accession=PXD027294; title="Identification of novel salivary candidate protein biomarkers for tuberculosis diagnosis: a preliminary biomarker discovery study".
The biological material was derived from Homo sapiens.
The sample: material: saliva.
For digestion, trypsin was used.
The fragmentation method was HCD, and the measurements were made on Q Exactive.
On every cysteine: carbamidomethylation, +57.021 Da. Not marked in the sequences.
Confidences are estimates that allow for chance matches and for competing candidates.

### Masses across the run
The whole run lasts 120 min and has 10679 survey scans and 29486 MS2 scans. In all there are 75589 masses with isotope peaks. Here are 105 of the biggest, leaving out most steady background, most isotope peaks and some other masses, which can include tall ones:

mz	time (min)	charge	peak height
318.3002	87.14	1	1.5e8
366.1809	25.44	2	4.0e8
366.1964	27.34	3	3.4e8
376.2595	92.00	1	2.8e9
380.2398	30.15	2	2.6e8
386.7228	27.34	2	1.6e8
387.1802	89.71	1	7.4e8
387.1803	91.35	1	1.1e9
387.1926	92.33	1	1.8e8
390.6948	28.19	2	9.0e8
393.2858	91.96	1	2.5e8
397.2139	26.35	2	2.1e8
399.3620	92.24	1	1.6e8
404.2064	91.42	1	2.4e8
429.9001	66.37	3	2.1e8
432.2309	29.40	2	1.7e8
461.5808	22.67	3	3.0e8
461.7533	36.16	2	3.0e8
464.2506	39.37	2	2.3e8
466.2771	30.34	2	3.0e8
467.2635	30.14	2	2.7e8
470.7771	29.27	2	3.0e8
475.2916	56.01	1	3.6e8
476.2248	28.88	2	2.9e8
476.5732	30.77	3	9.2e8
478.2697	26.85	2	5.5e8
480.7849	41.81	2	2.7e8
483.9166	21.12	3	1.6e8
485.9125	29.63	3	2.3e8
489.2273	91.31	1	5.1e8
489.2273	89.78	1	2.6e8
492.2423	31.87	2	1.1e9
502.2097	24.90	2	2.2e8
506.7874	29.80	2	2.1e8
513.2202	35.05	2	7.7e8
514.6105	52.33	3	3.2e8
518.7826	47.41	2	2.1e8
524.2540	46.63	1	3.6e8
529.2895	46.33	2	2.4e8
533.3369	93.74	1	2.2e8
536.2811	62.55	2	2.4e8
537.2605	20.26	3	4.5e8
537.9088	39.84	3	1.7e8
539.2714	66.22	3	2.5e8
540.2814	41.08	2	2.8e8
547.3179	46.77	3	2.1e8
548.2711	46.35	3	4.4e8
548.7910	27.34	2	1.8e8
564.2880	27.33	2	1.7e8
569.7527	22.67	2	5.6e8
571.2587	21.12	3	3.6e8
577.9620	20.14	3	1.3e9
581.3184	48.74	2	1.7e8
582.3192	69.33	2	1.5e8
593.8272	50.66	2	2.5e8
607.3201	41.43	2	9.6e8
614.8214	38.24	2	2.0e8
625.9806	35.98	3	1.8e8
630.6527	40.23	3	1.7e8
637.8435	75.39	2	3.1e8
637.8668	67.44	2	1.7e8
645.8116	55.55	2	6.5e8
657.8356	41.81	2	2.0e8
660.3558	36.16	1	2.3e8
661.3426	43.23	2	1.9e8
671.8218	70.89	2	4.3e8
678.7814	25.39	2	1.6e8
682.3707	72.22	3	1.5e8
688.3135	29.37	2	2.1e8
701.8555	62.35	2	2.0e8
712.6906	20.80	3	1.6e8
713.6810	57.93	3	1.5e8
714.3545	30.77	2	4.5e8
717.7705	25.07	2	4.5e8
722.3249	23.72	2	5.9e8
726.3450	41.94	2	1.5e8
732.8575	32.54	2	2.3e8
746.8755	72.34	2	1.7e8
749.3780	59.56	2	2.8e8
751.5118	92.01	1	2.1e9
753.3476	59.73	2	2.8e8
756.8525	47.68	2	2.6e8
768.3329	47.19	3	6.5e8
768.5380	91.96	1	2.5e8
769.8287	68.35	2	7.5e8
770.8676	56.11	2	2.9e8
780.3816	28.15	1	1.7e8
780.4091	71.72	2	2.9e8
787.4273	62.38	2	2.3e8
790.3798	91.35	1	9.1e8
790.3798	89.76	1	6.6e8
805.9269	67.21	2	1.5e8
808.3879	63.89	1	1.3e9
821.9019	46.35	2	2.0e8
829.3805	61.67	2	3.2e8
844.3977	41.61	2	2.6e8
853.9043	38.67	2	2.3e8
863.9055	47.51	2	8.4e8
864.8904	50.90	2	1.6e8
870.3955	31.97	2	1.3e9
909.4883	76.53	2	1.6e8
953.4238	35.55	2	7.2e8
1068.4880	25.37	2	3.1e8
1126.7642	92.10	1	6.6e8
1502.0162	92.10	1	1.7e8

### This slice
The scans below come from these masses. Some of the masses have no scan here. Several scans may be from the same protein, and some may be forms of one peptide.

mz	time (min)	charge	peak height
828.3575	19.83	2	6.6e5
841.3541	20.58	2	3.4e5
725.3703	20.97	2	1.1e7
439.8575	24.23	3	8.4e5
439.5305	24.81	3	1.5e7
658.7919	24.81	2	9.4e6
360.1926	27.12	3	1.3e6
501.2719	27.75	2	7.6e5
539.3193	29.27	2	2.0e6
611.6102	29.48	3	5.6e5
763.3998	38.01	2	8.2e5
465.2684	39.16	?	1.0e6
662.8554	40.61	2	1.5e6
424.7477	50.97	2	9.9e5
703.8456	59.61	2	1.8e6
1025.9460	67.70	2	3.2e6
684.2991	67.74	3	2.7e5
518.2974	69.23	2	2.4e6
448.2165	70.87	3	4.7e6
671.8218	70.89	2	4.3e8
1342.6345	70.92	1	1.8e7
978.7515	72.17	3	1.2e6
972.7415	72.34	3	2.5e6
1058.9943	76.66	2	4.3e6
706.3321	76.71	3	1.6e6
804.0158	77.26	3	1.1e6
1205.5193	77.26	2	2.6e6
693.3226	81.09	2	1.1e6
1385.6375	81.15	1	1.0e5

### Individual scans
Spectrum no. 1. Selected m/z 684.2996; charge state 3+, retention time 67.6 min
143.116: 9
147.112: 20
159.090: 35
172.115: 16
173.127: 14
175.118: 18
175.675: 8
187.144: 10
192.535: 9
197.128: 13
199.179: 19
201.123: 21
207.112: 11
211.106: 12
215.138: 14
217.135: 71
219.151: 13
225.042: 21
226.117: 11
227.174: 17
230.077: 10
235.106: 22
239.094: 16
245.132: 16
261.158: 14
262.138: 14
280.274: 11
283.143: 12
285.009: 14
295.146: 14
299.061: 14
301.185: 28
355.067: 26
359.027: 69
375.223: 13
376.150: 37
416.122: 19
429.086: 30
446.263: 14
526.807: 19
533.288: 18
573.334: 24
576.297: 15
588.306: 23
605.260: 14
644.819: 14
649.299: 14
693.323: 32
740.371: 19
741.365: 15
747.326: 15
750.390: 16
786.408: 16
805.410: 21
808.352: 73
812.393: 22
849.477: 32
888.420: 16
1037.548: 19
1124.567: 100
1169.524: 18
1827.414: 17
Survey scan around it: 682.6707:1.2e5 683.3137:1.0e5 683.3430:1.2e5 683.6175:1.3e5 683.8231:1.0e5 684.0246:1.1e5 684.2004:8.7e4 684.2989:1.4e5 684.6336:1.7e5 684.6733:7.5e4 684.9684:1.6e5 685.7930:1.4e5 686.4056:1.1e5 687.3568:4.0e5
Assignments: y7 (808.352), imm W (159.090), y6 (693.323), y1 (147.112), y5 (533.288), y10 (1169.524), y4 (446.263), y2 (262.138), y3 (375.223)
Best hit: WANSYPYDFVDCSAIDK
Estimated confidence: 0.99
Alternative assignments: none
Protein: Lactoperoxidase (LPO, P22079)

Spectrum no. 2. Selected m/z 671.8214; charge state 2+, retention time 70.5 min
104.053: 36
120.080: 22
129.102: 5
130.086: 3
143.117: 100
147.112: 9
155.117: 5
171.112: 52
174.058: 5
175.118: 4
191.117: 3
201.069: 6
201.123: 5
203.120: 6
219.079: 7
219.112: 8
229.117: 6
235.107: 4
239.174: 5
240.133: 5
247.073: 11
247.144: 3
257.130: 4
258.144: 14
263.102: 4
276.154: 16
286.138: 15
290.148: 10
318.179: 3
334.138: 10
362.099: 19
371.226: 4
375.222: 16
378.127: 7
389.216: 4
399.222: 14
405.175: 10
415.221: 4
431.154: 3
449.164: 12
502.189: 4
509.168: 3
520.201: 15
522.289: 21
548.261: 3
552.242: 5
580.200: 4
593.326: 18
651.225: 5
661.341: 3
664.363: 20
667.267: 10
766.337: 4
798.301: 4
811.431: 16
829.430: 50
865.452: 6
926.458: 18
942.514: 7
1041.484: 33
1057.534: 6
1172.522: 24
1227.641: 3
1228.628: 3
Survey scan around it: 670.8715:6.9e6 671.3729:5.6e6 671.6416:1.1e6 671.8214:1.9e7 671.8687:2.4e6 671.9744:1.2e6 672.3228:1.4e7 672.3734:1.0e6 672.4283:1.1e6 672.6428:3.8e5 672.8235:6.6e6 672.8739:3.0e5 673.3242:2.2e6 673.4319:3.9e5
Assignments: a2 (143.117), b2 (171.112), imm M (104.053), y9 (1041.484), y10 (1172.522), imm F (120.080), y4 (522.289), y6 (664.363), internal-MDD (362.099), y8 (926.458), y5 (593.326), y3 (375.222), y7 (811.431), y2 (276.154), y2-H2O (258.144), internal-DDFA (449.164), internal-MD (247.073), internal-DFA (334.138), internal-DFAA (405.175), internal-FAA (290.148), y1 (147.112), internal-FA (219.112), internal-DDF (378.127), internal-MD-CO (219.079), internal-VE (229.117), y1-H2O (129.102), internal-VE-CO (201.123), internal-AAFV (389.216), internal-DF (263.102), internal-DF-CO (235.107), y1-NH3 (130.086), internal-AFV (318.179), internal-MDDF (509.168), internal-FV (247.144), internal-FA-CO (191.117)
Best hit: AVMDDFAAFVEK
Estimated confidence: 0.99
Alternative assignments: none
Protein: Albumin (ALB, P02768)
Probable co-eluting peptide: IGLDLPALNMQR, 2+, precursor 670.87. Ions: y1 (175.118), b4 (399.222), y4 (548.261), y5 (661.341), y7 (829.430), y8 (942.514), y9 (1057.534), y11 (1227.641)

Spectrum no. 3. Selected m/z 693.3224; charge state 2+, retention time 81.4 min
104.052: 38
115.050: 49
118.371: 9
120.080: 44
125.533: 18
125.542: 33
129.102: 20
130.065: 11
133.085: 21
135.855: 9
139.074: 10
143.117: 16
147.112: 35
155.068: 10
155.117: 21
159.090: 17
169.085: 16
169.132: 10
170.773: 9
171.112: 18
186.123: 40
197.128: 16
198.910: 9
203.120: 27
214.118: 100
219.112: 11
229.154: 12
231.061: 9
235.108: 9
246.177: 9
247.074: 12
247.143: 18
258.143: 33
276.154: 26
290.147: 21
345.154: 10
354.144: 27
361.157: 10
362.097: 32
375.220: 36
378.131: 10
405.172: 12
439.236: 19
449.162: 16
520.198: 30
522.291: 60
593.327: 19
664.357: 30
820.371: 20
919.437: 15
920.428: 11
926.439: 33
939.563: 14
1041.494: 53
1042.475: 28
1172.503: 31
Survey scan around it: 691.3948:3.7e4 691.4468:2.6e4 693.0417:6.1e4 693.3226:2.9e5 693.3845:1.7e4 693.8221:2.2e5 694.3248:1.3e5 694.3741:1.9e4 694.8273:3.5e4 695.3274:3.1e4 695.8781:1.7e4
Compared with scan 2, the neutral mass is about 43.00 Da heavier. Recurring here: that scan's y2, y3, y4, y5, y6, y8, y9 and y10. Shifted by that mass: scan 2's b2 to 214.118.
Assignments: b2 (214.118), y4 (522.291), y9 (1041.494), b1 (115.050), imm F (120.080), a2 (186.123), imm M (104.052), y3 (375.220), y1 (147.112), y2-H2O (258.143), y8 (926.439), internal-MDD (362.097), y10 (1172.503), y6 (664.357), y2 (276.154), internal-FAA (290.147), y1-H2O (129.102), y5 (593.327), internal-FV (247.143), internal-DDFA (449.162), internal-MD (247.074), internal-DFAA (405.172), internal-FA (219.112), b3 (345.154), internal-DD (231.061)
Best hit: [+43.0058]-AVMDDFAAFVEK
Estimated confidence: 0.90
Alternative assignments: none
Protein: Albumin (ALB, P02768)

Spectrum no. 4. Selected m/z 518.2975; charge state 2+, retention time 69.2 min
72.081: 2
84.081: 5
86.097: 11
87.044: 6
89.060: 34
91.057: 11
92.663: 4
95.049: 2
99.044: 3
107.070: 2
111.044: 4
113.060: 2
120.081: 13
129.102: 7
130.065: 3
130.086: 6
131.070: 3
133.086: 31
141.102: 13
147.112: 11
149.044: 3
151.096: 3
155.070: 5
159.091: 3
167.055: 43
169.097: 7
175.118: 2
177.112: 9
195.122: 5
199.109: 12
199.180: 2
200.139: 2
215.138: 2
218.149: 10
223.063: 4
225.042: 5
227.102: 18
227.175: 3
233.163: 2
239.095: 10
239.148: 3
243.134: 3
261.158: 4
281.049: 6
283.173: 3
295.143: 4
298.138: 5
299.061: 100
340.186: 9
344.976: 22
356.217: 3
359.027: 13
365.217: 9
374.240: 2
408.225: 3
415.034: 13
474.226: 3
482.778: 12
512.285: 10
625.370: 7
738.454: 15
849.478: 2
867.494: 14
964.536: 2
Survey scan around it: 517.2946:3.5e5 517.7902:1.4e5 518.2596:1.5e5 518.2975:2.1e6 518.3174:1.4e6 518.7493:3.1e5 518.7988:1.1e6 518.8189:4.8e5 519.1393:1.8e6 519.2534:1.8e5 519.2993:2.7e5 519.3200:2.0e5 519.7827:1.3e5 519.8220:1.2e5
Assignments: y6 (738.454), y7 (867.494), imm F (120.081), a2 (141.102), y8++ (482.778), imm L/I (86.097), y1 (147.112), y2 (218.149), y4 (512.285), internal-PEL (340.186), y3 (365.217), y1-H2O (129.102), b2 (169.097), y5 (625.370), y1-NH3 (130.086), imm K-NH3 (84.081), b3 (298.138), internal-ELL (356.217), internal-LFF (408.225), y2-H2O (200.139), y7-H2O (849.478), internal-LLF (374.240)
Best hit: APELLFFAK
Estimated confidence: 0.99
Alternative assignments: none
Protein: Albumin (ALB, P02768)

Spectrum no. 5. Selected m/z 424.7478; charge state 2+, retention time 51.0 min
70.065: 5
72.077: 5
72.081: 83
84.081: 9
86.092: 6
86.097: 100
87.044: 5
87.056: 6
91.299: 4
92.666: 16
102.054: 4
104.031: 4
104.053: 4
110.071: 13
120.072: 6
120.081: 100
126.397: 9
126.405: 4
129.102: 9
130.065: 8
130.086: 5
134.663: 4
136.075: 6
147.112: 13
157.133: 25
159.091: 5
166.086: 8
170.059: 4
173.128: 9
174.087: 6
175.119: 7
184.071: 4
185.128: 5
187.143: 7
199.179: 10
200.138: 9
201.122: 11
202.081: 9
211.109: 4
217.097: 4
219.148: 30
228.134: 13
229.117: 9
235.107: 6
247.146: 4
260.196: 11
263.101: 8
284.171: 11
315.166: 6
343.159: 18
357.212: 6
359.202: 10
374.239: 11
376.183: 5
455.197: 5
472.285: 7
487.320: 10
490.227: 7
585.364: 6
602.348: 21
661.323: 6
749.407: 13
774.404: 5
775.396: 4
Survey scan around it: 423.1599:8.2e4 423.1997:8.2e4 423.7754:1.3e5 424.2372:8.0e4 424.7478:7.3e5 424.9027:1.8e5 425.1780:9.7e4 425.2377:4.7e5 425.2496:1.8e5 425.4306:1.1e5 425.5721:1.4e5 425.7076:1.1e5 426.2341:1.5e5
Assignments: imm F (120.081), imm L/I (86.097), imm V (72.081), a2 (219.148), y5 (602.348), internal-DIN (343.159), internal-IN (228.134), y1 (147.112), y6 (749.407), y2 (260.196), internal-DI-CO (201.122), y3 (374.239), y4 (487.320), internal-IN-CO (200.138), y1-H2O (129.102), internal-DI (229.117), imm K-NH3 (84.081), internal-FD (263.101), internal-FDIN (490.227), internal-FD-CO (235.107), y3-NH3 (357.212), imm N (87.056), y1-NH3 (130.086), internal-FDI (376.183), b2 (247.146)
Best hit: VFDINLK
Estimated confidence: 0.99
Alternative assignments: none
Protein: Myeloid cell nuclear differentiation antigen (MNDA, P41218)

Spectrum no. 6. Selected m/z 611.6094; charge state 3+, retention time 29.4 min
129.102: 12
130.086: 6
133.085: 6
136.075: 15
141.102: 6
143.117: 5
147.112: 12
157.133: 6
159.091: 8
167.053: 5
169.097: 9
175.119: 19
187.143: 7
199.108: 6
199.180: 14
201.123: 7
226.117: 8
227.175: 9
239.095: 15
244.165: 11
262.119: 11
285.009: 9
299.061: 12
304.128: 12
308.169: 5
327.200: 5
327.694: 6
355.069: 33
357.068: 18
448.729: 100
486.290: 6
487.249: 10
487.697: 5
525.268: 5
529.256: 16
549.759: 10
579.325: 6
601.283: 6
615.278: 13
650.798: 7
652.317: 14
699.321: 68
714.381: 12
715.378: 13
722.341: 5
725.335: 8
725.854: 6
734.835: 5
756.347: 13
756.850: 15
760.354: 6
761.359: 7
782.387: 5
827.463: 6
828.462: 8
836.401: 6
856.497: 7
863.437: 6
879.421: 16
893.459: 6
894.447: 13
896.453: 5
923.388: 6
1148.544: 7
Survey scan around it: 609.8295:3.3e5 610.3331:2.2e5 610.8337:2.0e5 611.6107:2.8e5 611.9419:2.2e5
Assignments: y7++ (448.729), y12++ (699.321), y1 (175.119), y4 (529.256), y7-NH3 (879.421), y13++ isotope (756.850), y10++ (615.278), y13++ (756.347), b3-H2O (304.128), y9++ (549.759), y11++ (650.798), y7 (896.453), internal-PNRPPC (722.341)
Best hit: SSFNPAMSDPNRPPCR
Estimated confidence: 0.99
Alternative assignments: none
Protein: Carboxypeptidase E (CPE, P16870)

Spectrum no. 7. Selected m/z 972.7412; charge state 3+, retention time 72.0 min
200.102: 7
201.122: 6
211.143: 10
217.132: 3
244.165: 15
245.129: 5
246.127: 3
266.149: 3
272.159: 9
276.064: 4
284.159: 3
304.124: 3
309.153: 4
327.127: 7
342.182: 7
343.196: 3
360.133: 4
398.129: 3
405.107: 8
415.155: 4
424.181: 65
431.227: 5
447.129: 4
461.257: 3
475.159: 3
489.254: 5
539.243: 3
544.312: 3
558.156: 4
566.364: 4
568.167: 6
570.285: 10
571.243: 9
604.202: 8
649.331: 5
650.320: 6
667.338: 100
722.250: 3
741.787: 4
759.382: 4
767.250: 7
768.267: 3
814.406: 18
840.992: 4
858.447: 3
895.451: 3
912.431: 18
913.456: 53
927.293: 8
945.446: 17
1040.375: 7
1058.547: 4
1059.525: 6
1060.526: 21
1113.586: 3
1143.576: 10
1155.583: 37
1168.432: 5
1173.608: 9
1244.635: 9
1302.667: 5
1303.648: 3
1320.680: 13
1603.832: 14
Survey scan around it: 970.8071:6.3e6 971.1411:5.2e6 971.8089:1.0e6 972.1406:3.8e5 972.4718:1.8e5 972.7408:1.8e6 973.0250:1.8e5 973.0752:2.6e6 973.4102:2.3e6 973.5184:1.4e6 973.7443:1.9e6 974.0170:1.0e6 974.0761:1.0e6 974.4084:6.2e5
Assignments: y6 (667.338), internal-PPND (424.181), y10 (1155.583), y7 (814.406), y8 (945.446), y2 (244.165), y5 (570.285), internal-PI (211.143), internal-CDE (405.107), b7 (927.293), b5 (604.202), b2 (200.102), internal-PIM (342.182), internal-PND (327.127), b8 (1040.375), internal-CDEY (568.167), y6-H2O (649.331), internal-FP (245.129), internal-FPIM (489.254), b9 (1168.432), internal-QGDN (415.155), b3 (360.133), internal-PPN (309.153), internal-GDNC (447.129), internal-CD (276.064), internal-FP-CO (217.132), b4 (475.159)
Best hit: AQCDEYCIQGDNCFPIMFPPNDPK
Estimated confidence: 0.99
Alternative assignments: none
Protein: Lactoperoxidase (LPO, P22079)

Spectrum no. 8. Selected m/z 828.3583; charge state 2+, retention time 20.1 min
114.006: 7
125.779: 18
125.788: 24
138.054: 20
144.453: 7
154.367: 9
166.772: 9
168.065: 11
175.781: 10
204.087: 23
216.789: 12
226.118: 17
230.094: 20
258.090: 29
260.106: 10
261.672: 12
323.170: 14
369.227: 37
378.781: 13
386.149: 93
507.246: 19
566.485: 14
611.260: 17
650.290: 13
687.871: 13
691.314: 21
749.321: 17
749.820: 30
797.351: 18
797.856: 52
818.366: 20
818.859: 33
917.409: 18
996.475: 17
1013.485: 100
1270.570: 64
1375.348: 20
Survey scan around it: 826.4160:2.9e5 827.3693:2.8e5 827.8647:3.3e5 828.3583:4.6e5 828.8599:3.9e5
Assignments: y8 (1013.485), b3 (386.149), y10 (1270.570), b2 (258.090), y5 (691.314), a2 (230.094), y8++ (507.246), internal-PQ (226.118), internal-PPQQC (611.260), internal-PQP (323.170)
Best hit: CPQPCPPQQCQQK
Estimated confidence: 0.90
Alternative assignments: none
Protein: Small proline-rich protein 2A (SPRR2A, P35326) (or a close relative)

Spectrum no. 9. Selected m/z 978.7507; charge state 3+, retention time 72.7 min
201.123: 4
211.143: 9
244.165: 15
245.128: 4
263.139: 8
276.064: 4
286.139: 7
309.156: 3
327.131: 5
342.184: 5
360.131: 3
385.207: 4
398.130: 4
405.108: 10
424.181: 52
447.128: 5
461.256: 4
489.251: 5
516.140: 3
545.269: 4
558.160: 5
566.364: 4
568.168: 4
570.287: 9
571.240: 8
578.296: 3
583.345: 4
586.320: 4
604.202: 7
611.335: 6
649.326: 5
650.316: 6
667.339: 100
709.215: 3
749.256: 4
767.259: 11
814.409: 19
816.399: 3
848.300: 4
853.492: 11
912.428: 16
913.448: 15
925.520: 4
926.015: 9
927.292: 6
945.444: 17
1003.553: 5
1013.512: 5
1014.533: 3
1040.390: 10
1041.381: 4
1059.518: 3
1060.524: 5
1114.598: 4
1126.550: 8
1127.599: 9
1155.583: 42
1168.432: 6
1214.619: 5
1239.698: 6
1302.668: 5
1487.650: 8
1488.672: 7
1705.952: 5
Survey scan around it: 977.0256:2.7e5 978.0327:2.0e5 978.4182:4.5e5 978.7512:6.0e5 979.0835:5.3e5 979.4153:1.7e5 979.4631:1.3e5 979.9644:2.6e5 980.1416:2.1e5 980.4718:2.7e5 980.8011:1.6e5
Assignments: y6 (667.339), internal-PPND (424.181), y7 (814.409), y2 (244.165), b6 (767.259), internal-CDE (405.108), b8 (1040.390), y5 (570.287), b5 (604.202), y6-NH3 (650.316), b9 (1168.432), b7 (927.292), internal-GDNC (447.128), y6-H2O (649.326), internal-PND (327.131), b6-H2O (749.256), internal-CDEY (568.168), b3 (360.131), internal-PPN (309.156)
Best hit: AQCDEYCIQGDNCFPIM[+15.9949]FPPNDPK selected as M+2
Estimated confidence: 0.65
Alternative assignments: AQCDEYCIQGDNCFP[+15.9949]IMFPPNDPK selected as M+2 (confidence 0.20); none of these (confidence 0.15)
Protein: Lactoperoxidase (LPO, P22079)

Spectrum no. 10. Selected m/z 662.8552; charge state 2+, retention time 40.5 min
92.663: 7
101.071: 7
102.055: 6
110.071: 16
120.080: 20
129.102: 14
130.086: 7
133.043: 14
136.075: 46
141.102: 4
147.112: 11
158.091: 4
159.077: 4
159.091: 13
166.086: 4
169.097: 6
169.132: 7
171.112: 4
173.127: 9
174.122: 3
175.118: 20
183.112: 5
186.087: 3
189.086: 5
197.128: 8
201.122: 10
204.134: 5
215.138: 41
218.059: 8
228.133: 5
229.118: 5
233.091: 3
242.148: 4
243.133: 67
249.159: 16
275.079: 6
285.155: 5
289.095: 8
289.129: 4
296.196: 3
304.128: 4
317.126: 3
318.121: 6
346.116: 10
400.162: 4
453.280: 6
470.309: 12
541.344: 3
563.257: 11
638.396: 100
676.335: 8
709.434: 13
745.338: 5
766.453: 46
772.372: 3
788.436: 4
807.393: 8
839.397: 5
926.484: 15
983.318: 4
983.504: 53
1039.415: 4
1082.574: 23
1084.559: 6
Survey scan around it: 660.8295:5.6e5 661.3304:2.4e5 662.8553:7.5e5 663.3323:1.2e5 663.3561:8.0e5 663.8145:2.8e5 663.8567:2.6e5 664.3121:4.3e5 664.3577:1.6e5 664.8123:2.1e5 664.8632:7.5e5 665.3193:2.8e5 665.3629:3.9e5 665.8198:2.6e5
Assignments: y6 (638.396), b2 (243.133), y10 (983.504), y8 (766.453), a2 (215.138), y11 (1082.574), y1 (175.118), y9 (926.484), imm C(cam) (133.043), y7 (709.434), y4 (470.309), internal-GCGA (346.116), internal-EV-CO (201.122), internal-PV (197.128), internal-CGA (289.095), internal-GC (218.059), internal-PV-CO (169.132), imm E (102.055), y4-NH3 (453.280), internal-GCG (275.079), internal-AP (169.097), internal-EV (229.118), internal-AP-CO (141.102), y1-NH3 (158.091), internal-VGC (317.126), y5 (541.344), internal-PVV (296.196)
Best hit: LEVGCGAPAPVVR
Estimated confidence: 0.99
Alternative assignments: none
Protein: Lactoperoxidase (LPO, P22079)

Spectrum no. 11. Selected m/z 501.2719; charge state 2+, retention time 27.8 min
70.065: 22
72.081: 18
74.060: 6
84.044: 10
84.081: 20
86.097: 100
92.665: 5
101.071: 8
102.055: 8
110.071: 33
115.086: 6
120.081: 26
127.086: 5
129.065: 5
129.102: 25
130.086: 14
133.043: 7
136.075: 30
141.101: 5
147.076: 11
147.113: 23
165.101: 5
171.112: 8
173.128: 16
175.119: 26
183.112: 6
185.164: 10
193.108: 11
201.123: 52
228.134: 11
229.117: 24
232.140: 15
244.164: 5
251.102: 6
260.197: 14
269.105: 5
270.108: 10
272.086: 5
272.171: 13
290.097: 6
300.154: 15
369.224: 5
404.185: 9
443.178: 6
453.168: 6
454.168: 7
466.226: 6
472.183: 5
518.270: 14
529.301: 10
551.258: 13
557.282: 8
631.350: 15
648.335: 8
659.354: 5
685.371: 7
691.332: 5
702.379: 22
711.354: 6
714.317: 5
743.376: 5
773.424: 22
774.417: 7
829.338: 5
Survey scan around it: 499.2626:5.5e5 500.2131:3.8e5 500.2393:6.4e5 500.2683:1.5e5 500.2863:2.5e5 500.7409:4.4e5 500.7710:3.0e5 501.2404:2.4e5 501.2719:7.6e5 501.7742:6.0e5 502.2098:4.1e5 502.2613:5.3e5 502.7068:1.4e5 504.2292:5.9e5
Assignments: imm L/I (86.097), a2 (201.123), y1 (175.119), b2 (229.117), y7 (773.424), y5 (631.350), b3 (300.154), y4 (518.270), imm Q-NH3 (84.044), imm Q (101.071), imm T (74.060)
Best hit: DLAAINTQR
Estimated confidence: 0.99
Alternative assignments: none
Protein: Lactoperoxidase (LPO, P22079)

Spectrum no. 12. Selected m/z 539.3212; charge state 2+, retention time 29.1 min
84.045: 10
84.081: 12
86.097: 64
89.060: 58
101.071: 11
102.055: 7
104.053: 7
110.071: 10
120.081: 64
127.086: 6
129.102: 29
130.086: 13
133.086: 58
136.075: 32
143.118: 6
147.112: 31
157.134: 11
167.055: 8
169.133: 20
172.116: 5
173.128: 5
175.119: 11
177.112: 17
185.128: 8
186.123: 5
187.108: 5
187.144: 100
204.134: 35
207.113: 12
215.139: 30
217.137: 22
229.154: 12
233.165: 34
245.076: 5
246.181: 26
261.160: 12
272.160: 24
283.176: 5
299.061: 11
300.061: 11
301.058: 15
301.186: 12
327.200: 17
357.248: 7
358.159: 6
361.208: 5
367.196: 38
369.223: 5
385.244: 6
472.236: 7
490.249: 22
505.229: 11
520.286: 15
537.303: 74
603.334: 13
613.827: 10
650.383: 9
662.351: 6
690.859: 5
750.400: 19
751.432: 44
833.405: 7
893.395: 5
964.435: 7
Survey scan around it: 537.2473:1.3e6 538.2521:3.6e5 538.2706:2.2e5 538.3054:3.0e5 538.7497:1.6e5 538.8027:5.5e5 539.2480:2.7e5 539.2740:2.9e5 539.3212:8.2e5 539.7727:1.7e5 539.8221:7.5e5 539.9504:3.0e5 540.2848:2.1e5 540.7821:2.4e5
Assignments: y5 (537.303), imm L/I (86.097), y7 (751.432), y3 (367.196), y2 (204.134), imm Y (136.075), y1 (147.112), y1-H2O (129.102), internal-TLG (272.160), y1-NH3 (130.086), imm K-NH3 (84.081), y6 (650.383), internal-TLGL (385.244), a2 (143.118), y2-H2O (186.123), y2-NH3 (187.108)
Best hit: LGRTLGLYGK
Estimated confidence: 0.90
Alternative assignments: none
Protein: Glutathione S-transferase P (GSTP1, P09211)

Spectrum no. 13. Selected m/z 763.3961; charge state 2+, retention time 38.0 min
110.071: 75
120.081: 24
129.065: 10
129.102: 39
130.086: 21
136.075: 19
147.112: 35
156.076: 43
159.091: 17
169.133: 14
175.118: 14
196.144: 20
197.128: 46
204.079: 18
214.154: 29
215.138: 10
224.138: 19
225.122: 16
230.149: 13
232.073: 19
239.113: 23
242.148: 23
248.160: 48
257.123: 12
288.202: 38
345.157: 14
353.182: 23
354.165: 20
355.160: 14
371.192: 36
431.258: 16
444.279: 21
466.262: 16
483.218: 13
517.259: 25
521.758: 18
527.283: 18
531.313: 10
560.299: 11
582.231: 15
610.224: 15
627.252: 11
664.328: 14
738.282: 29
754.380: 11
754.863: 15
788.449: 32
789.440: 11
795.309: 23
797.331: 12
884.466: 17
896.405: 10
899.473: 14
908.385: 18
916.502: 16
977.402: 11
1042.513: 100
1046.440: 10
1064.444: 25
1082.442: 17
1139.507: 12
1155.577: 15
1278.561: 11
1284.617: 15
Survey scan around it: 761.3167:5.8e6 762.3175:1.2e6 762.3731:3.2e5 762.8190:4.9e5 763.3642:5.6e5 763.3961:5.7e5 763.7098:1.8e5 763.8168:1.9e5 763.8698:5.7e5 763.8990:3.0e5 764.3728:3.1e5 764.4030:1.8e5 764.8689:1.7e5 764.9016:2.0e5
Assignments: y9 (1042.513), y1-H2O (129.102), b3 (371.192), y1 (147.112), a2 (214.154), b3-H2O (353.182), b2 (242.148), y1-NH3 (130.086), b3-NH3 (354.165), b2-H2O (224.138), y9++ (521.758), b4-H2O (466.262), y4 (431.258), b2-NH3 (225.122), y10 (1155.577), y11 (1284.617), internal-PEQ (355.160), internal-PEQQ (483.218), y5 (560.299), parent-H2O++ (754.380)
Best hit: QLELPEQQEGQVK
Estimated confidence: 0.99
Alternative assignments: none
Protein: Involucrin (IVL, P07476)

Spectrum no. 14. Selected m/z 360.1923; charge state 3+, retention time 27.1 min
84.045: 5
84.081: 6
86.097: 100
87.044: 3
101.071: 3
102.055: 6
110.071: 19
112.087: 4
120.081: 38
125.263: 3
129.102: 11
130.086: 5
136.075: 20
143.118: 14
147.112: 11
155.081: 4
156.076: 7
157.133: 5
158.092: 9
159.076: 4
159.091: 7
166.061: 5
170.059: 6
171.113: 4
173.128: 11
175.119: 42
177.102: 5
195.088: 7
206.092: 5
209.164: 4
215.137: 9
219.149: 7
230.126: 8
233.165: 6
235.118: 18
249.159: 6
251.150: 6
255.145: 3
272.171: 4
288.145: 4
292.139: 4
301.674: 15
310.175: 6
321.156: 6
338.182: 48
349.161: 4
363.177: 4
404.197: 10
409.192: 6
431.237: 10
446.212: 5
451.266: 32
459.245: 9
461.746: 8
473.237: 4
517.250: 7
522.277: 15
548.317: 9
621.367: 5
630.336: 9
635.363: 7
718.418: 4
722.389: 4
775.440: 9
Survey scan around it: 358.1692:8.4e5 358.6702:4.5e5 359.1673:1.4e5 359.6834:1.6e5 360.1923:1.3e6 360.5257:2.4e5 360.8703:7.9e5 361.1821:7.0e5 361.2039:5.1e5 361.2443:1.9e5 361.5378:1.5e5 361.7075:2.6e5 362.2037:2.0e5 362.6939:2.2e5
Assignments: -
Best hit: no peptide assigned

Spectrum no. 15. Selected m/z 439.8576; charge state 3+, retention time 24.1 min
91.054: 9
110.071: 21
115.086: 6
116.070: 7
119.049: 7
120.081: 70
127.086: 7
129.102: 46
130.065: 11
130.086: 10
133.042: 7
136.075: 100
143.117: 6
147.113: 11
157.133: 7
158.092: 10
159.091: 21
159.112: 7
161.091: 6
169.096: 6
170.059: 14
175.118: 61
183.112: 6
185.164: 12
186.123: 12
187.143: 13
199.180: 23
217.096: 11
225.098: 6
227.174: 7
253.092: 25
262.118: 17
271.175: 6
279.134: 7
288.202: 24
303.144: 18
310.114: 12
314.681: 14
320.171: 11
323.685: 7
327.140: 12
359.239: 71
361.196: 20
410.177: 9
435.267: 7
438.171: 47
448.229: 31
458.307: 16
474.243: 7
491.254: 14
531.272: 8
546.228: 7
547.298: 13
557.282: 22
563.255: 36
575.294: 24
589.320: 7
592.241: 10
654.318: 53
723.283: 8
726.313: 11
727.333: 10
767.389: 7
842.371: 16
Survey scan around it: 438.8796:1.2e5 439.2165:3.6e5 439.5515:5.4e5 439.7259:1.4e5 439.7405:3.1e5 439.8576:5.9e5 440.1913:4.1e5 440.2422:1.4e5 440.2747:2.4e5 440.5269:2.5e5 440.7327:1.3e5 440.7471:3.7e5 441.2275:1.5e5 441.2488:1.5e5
Assignments: imm Y (136.075), y1 (175.118), b4 (438.171), y4 (563.255), y3 (448.229), b2 (253.092), imm H (110.071), imm W (159.091), y2 (361.196), b3 (310.114), y5 (726.313), y1-NH3 (158.092), b6 (592.241), a4 (410.177), y4-NH3 (546.228), a2 (225.098)
Best hit: DHGQPGYN[+0.9840]SWR
Estimated confidence: 0.99
Alternative assignments: none
Protein: Lactoperoxidase (LPO, P22079)

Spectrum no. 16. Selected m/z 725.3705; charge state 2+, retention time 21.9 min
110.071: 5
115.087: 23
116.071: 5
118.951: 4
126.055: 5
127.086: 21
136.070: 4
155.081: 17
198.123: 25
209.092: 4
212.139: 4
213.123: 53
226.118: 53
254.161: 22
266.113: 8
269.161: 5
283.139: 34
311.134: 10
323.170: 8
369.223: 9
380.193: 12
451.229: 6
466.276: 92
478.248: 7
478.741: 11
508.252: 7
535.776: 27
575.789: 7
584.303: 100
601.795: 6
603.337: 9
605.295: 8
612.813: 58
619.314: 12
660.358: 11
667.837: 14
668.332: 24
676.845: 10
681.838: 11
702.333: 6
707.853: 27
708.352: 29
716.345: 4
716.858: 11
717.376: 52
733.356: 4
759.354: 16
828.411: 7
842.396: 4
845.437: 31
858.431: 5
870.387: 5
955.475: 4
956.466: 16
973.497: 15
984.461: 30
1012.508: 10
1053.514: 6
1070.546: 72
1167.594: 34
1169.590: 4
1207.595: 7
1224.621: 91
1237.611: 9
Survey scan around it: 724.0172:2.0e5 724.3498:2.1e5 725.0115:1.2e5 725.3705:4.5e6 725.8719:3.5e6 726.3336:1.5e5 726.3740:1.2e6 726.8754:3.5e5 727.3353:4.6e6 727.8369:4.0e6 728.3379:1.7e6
Assignments: -
Best hit: none found

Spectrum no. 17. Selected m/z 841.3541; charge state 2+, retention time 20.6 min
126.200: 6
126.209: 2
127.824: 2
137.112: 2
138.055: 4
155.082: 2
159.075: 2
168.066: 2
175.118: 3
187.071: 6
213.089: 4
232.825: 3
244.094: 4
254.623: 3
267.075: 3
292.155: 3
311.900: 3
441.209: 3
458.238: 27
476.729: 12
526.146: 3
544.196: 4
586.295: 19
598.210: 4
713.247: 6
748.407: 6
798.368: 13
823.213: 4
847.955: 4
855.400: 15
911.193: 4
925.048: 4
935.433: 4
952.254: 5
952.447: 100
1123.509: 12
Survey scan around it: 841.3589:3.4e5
Assignments: y10 (952.447), y4 (458.238), y6 (586.295), y9 (855.400), y8 (798.368), y12 (1123.509), y10++ (476.729), b8-NH3 (713.247), b2 (187.071), y10-NH3 (935.433), internal-AGD (244.094), b7-H2O (598.210), internal-PD (213.089), y4-NH3 (441.209), y1 (175.118), internal-PG (155.082), a2 (159.075)
Best hit: GEAGDEGNPGPDGAPGER
Estimated confidence: 0.90
Alternative assignments: none
Protein: Collagen alpha-1(VI) chain (COL6A1, P12109)

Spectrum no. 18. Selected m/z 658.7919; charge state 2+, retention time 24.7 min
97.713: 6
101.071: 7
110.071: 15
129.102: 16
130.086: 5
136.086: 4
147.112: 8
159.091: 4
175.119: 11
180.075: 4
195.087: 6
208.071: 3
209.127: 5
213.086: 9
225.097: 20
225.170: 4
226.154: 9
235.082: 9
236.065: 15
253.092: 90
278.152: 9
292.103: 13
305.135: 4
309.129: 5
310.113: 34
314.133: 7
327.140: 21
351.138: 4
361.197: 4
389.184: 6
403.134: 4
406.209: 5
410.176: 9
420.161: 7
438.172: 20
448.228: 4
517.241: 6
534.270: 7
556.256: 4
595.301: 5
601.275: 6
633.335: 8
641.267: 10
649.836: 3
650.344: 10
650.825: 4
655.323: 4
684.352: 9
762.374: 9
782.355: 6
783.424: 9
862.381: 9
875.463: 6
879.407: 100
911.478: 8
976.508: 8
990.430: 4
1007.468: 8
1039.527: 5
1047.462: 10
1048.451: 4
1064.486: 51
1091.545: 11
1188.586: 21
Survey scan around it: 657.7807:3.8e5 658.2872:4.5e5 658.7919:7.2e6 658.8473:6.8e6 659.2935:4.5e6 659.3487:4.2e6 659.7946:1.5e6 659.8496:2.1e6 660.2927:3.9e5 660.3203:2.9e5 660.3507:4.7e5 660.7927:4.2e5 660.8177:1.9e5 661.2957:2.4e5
Relative to scan 15, the neutral mass is about 0.98 Da lighter. Recurring here: that scan's b2, b3, b4, y1, y2 and y3.
Assignments: y7 (879.407), b2 (253.092), y9 (1064.486), b3 (310.113), a2 (225.097), b4 (438.172), imm H (110.071), b3-H2O (292.103), y1 (175.119), y9-NH3 (1047.462), a4 (410.176), y7-NH3 (862.381), b2-H2O (235.082), y8 (1007.468), imm Q (101.071), b4-H2O (420.161), y6 (782.355), y10++ (601.275), internal-HG (195.087), y8-NH3 (990.430), y2 (361.197), imm W (159.091), y3 (448.228)
Best hit: DHGQPGYNSWR
Estimated confidence: 0.99
Alternative assignments: none
Protein: Lactoperoxidase (LPO, P22079)

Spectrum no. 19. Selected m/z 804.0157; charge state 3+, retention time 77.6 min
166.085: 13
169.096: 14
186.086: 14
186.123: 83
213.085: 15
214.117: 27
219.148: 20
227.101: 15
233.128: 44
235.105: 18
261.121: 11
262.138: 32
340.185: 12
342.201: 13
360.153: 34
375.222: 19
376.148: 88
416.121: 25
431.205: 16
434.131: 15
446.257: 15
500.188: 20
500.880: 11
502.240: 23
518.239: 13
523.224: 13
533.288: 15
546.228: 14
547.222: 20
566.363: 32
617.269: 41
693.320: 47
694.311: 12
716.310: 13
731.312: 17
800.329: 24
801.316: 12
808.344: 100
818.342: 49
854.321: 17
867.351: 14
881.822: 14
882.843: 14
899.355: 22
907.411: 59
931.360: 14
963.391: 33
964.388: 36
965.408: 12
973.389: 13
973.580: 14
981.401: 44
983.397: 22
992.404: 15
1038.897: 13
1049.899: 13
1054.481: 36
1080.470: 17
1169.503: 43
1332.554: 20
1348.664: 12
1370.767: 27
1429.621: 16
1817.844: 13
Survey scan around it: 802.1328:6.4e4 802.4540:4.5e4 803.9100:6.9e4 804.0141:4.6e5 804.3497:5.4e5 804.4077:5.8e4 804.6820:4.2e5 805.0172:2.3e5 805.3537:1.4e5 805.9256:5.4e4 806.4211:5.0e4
Compared with scan 1, the neutral mass is about 359.15 Da heavier. Recurring here: scan 1's y2, y3, y4, y5, y6, y7 and y10.
Assignments: y7 (808.344), internal-PYD (376.148), y8 (907.411), b7 (818.342), y6 (693.320), internal-YP-CO (233.128), b8 (981.401), y10 (1169.503), b5 (617.269), b8-H2O isotope (964.388), y9 (1054.481), b3 (360.153), b8-H2O (963.391), y2 (262.138), b7-H2O (800.329), internal-PFWA (502.240), y11 (1332.554), y3 (375.222), b6 (731.312), internal-PFW (431.205), y12 (1429.621), b2 (213.085), y4 (446.257), y5 (533.288), internal-DCSA (434.131), b4 (546.228), internal-AN (186.086), a4 (518.239), b7-NH3 (801.316), internal-YP (261.121)
Best hit: DPFWANSYPYDFVDCSAIDK
Estimated confidence: 0.99
Alternative assignments: none
Protein: Lactoperoxidase (LPO, P22079)

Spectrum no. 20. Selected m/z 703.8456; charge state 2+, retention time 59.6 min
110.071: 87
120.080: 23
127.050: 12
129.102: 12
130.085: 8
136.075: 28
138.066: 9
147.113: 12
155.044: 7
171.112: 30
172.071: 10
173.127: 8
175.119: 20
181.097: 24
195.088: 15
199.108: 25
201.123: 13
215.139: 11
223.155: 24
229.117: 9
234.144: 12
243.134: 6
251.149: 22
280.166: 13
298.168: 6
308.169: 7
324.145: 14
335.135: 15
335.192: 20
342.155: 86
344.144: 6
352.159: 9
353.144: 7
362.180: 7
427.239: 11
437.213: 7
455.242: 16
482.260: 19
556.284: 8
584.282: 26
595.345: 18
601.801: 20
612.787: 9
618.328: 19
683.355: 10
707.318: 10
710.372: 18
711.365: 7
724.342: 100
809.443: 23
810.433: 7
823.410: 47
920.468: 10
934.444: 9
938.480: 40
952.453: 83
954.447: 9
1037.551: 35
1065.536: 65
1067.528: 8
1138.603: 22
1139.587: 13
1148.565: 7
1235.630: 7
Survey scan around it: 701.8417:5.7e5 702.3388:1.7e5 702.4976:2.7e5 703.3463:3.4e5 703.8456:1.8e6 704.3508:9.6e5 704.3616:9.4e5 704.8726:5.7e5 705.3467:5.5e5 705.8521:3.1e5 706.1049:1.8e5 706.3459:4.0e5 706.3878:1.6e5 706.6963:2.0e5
Assignments: y6 (724.342), imm H (110.071), b3 (342.155), y8 (952.453), y9 (1065.536), y7 (823.410), b5 (584.282), internal-HL-CO (223.155), imm F (120.080), internal-HL (251.149), y10++ (601.801), y1 (175.119), b4 (455.242), internal-GH (195.088), b3-H2O (324.145), internal-EV-CO (201.123), internal-LE-CO (215.139), y6-NH3 (707.318), b6 (683.355), y8-H2O (934.444), internal-EV (229.117), a5 (556.284), internal-GHL (308.169), internal-GHLE (437.213), internal-LE (243.134)
Best hit: FGHLEVPSSMFR
Estimated confidence: 0.99
Alternative assignments: none
Protein: Lactoperoxidase (LPO, P22079)

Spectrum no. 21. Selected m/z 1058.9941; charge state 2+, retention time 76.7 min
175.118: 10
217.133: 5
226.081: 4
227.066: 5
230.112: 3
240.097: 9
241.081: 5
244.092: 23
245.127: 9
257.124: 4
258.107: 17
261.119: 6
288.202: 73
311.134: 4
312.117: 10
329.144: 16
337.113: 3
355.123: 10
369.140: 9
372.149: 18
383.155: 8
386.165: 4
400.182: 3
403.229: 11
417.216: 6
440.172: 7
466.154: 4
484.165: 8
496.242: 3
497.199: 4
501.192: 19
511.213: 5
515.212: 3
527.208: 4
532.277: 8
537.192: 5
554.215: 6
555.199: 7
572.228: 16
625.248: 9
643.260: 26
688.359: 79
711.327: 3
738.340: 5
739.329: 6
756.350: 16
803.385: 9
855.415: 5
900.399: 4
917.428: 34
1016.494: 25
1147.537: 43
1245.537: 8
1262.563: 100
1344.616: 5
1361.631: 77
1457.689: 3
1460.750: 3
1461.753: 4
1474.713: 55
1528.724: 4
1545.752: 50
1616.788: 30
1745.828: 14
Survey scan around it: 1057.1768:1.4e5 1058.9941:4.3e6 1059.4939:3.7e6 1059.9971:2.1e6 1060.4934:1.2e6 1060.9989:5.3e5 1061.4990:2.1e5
Assignments: y11 (1262.563), y6 (688.359), y12 (1361.631), y2 (288.202), y13 (1474.713), y14 (1545.752), y10 (1147.537), y8 (917.428), y15 (1616.788), b6 (643.260), y9 (1016.494), b2 (244.092), b4 (501.192), b3 (372.149), internal-QE (258.107), internal-QEA (329.144), b7 (756.350), b5 (572.228), y16 (1745.828), y3 (403.229), b3-NH3 (355.123), y1 (175.118), y7 (803.385), internal-QE-H2O (240.097), b4-NH3 (484.165), y11-NH3 (1245.537), b5-NH3 (555.199), b5-H2O (554.215), b7-NH3 (739.329), b7-H2O (738.340), b8 (855.415), y12-NH3 (1344.616), b2-NH3 (227.066), internal-QQ (257.124), internal-QQE (386.165), internal-QEA-H2O (311.134), y8-NH3 (900.399), y14-NH3 (1528.724), b2-H2O (226.081), internal-QEAA (400.182), internal-QE-CO (230.112), y13-NH3 (1457.689)
Best hit: DQQEAALVDMVNDGVEDLR
Estimated confidence: 0.99
Alternative assignments: none
Protein: Glutathione S-transferase P (GSTP1, P09211)

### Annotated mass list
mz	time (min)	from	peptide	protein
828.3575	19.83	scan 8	CPQPCPPQQCQQK	SPRR2A (or a close relative)
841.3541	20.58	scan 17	GEAGDEGNPGPDGAPGER	COL6A1
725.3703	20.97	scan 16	unassigned	-
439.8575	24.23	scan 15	DHGQPGYN[+0.9840]SWR	LPO
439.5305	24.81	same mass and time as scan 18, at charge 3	DHGQPGYNSWR	LPO
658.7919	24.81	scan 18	DHGQPGYNSWR	LPO
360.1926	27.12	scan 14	unassigned	-
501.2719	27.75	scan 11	DLAAINTQR	LPO
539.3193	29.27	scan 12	LGRTLGLYGK	GSTP1
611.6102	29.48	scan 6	SSFNPAMSDPNRPPCR	CPE
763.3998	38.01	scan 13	QLELPEQQEGQVK	IVL
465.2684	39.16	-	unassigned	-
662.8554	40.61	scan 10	LEVGCGAPAPVVR	LPO
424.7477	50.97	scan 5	VFDINLK	MNDA
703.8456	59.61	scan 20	FGHLEVPSSMFR	LPO
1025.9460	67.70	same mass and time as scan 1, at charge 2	WANSYPYDFVDCSAIDK	LPO
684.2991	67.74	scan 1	WANSYPYDFVDCSAIDK	LPO
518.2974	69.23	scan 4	APELLFFAK	ALB
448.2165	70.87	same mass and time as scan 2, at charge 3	AVMDDFAAFVEK	ALB
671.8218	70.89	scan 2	AVMDDFAAFVEK	ALB
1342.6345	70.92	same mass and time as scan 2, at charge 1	AVMDDFAAFVEK	ALB
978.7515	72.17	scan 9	AQCDEYCIQGDNCFPIM[+15.9949]FPPNDPK selected as M+2 (site uncertain)	LPO
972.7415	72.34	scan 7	AQCDEYCIQGDNCFPIMFPPNDPK	LPO
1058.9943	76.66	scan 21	DQQEAALVDMVNDGVEDLR	GSTP1
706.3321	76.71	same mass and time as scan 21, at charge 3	DQQEAALVDMVNDGVEDLR	GSTP1
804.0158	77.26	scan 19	DPFWANSYPYDFVDCSAIDK	LPO
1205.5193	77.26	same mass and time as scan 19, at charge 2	DPFWANSYPYDFVDCSAIDK	LPO
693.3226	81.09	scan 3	[+43.0058]-AVMDDFAAFVEK	ALB
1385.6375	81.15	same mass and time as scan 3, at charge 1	[+43.0058]-AVMDDFAAFVEK	ALB

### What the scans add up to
- Scans 1, 7, 9, 10, 11, 15, 18, 19 and 20: 7 peptides of Lactoperoxidase (LPO, P22079). These scans cover residues 119-131, 244-267, 466-477, 549-557, 560-570 and 682-701 of its 712 residues.
- Scans 2, 3 and 4: 2 peptides of Albumin (ALB, P02768). These scans cover residues 175-183 and 570-581 of its 609 residues.
- Scans 12 and 21: 2 peptides of Glutathione S-transferase P (GSTP1, P09211). These scans cover residues 73-101 of its 210 residues.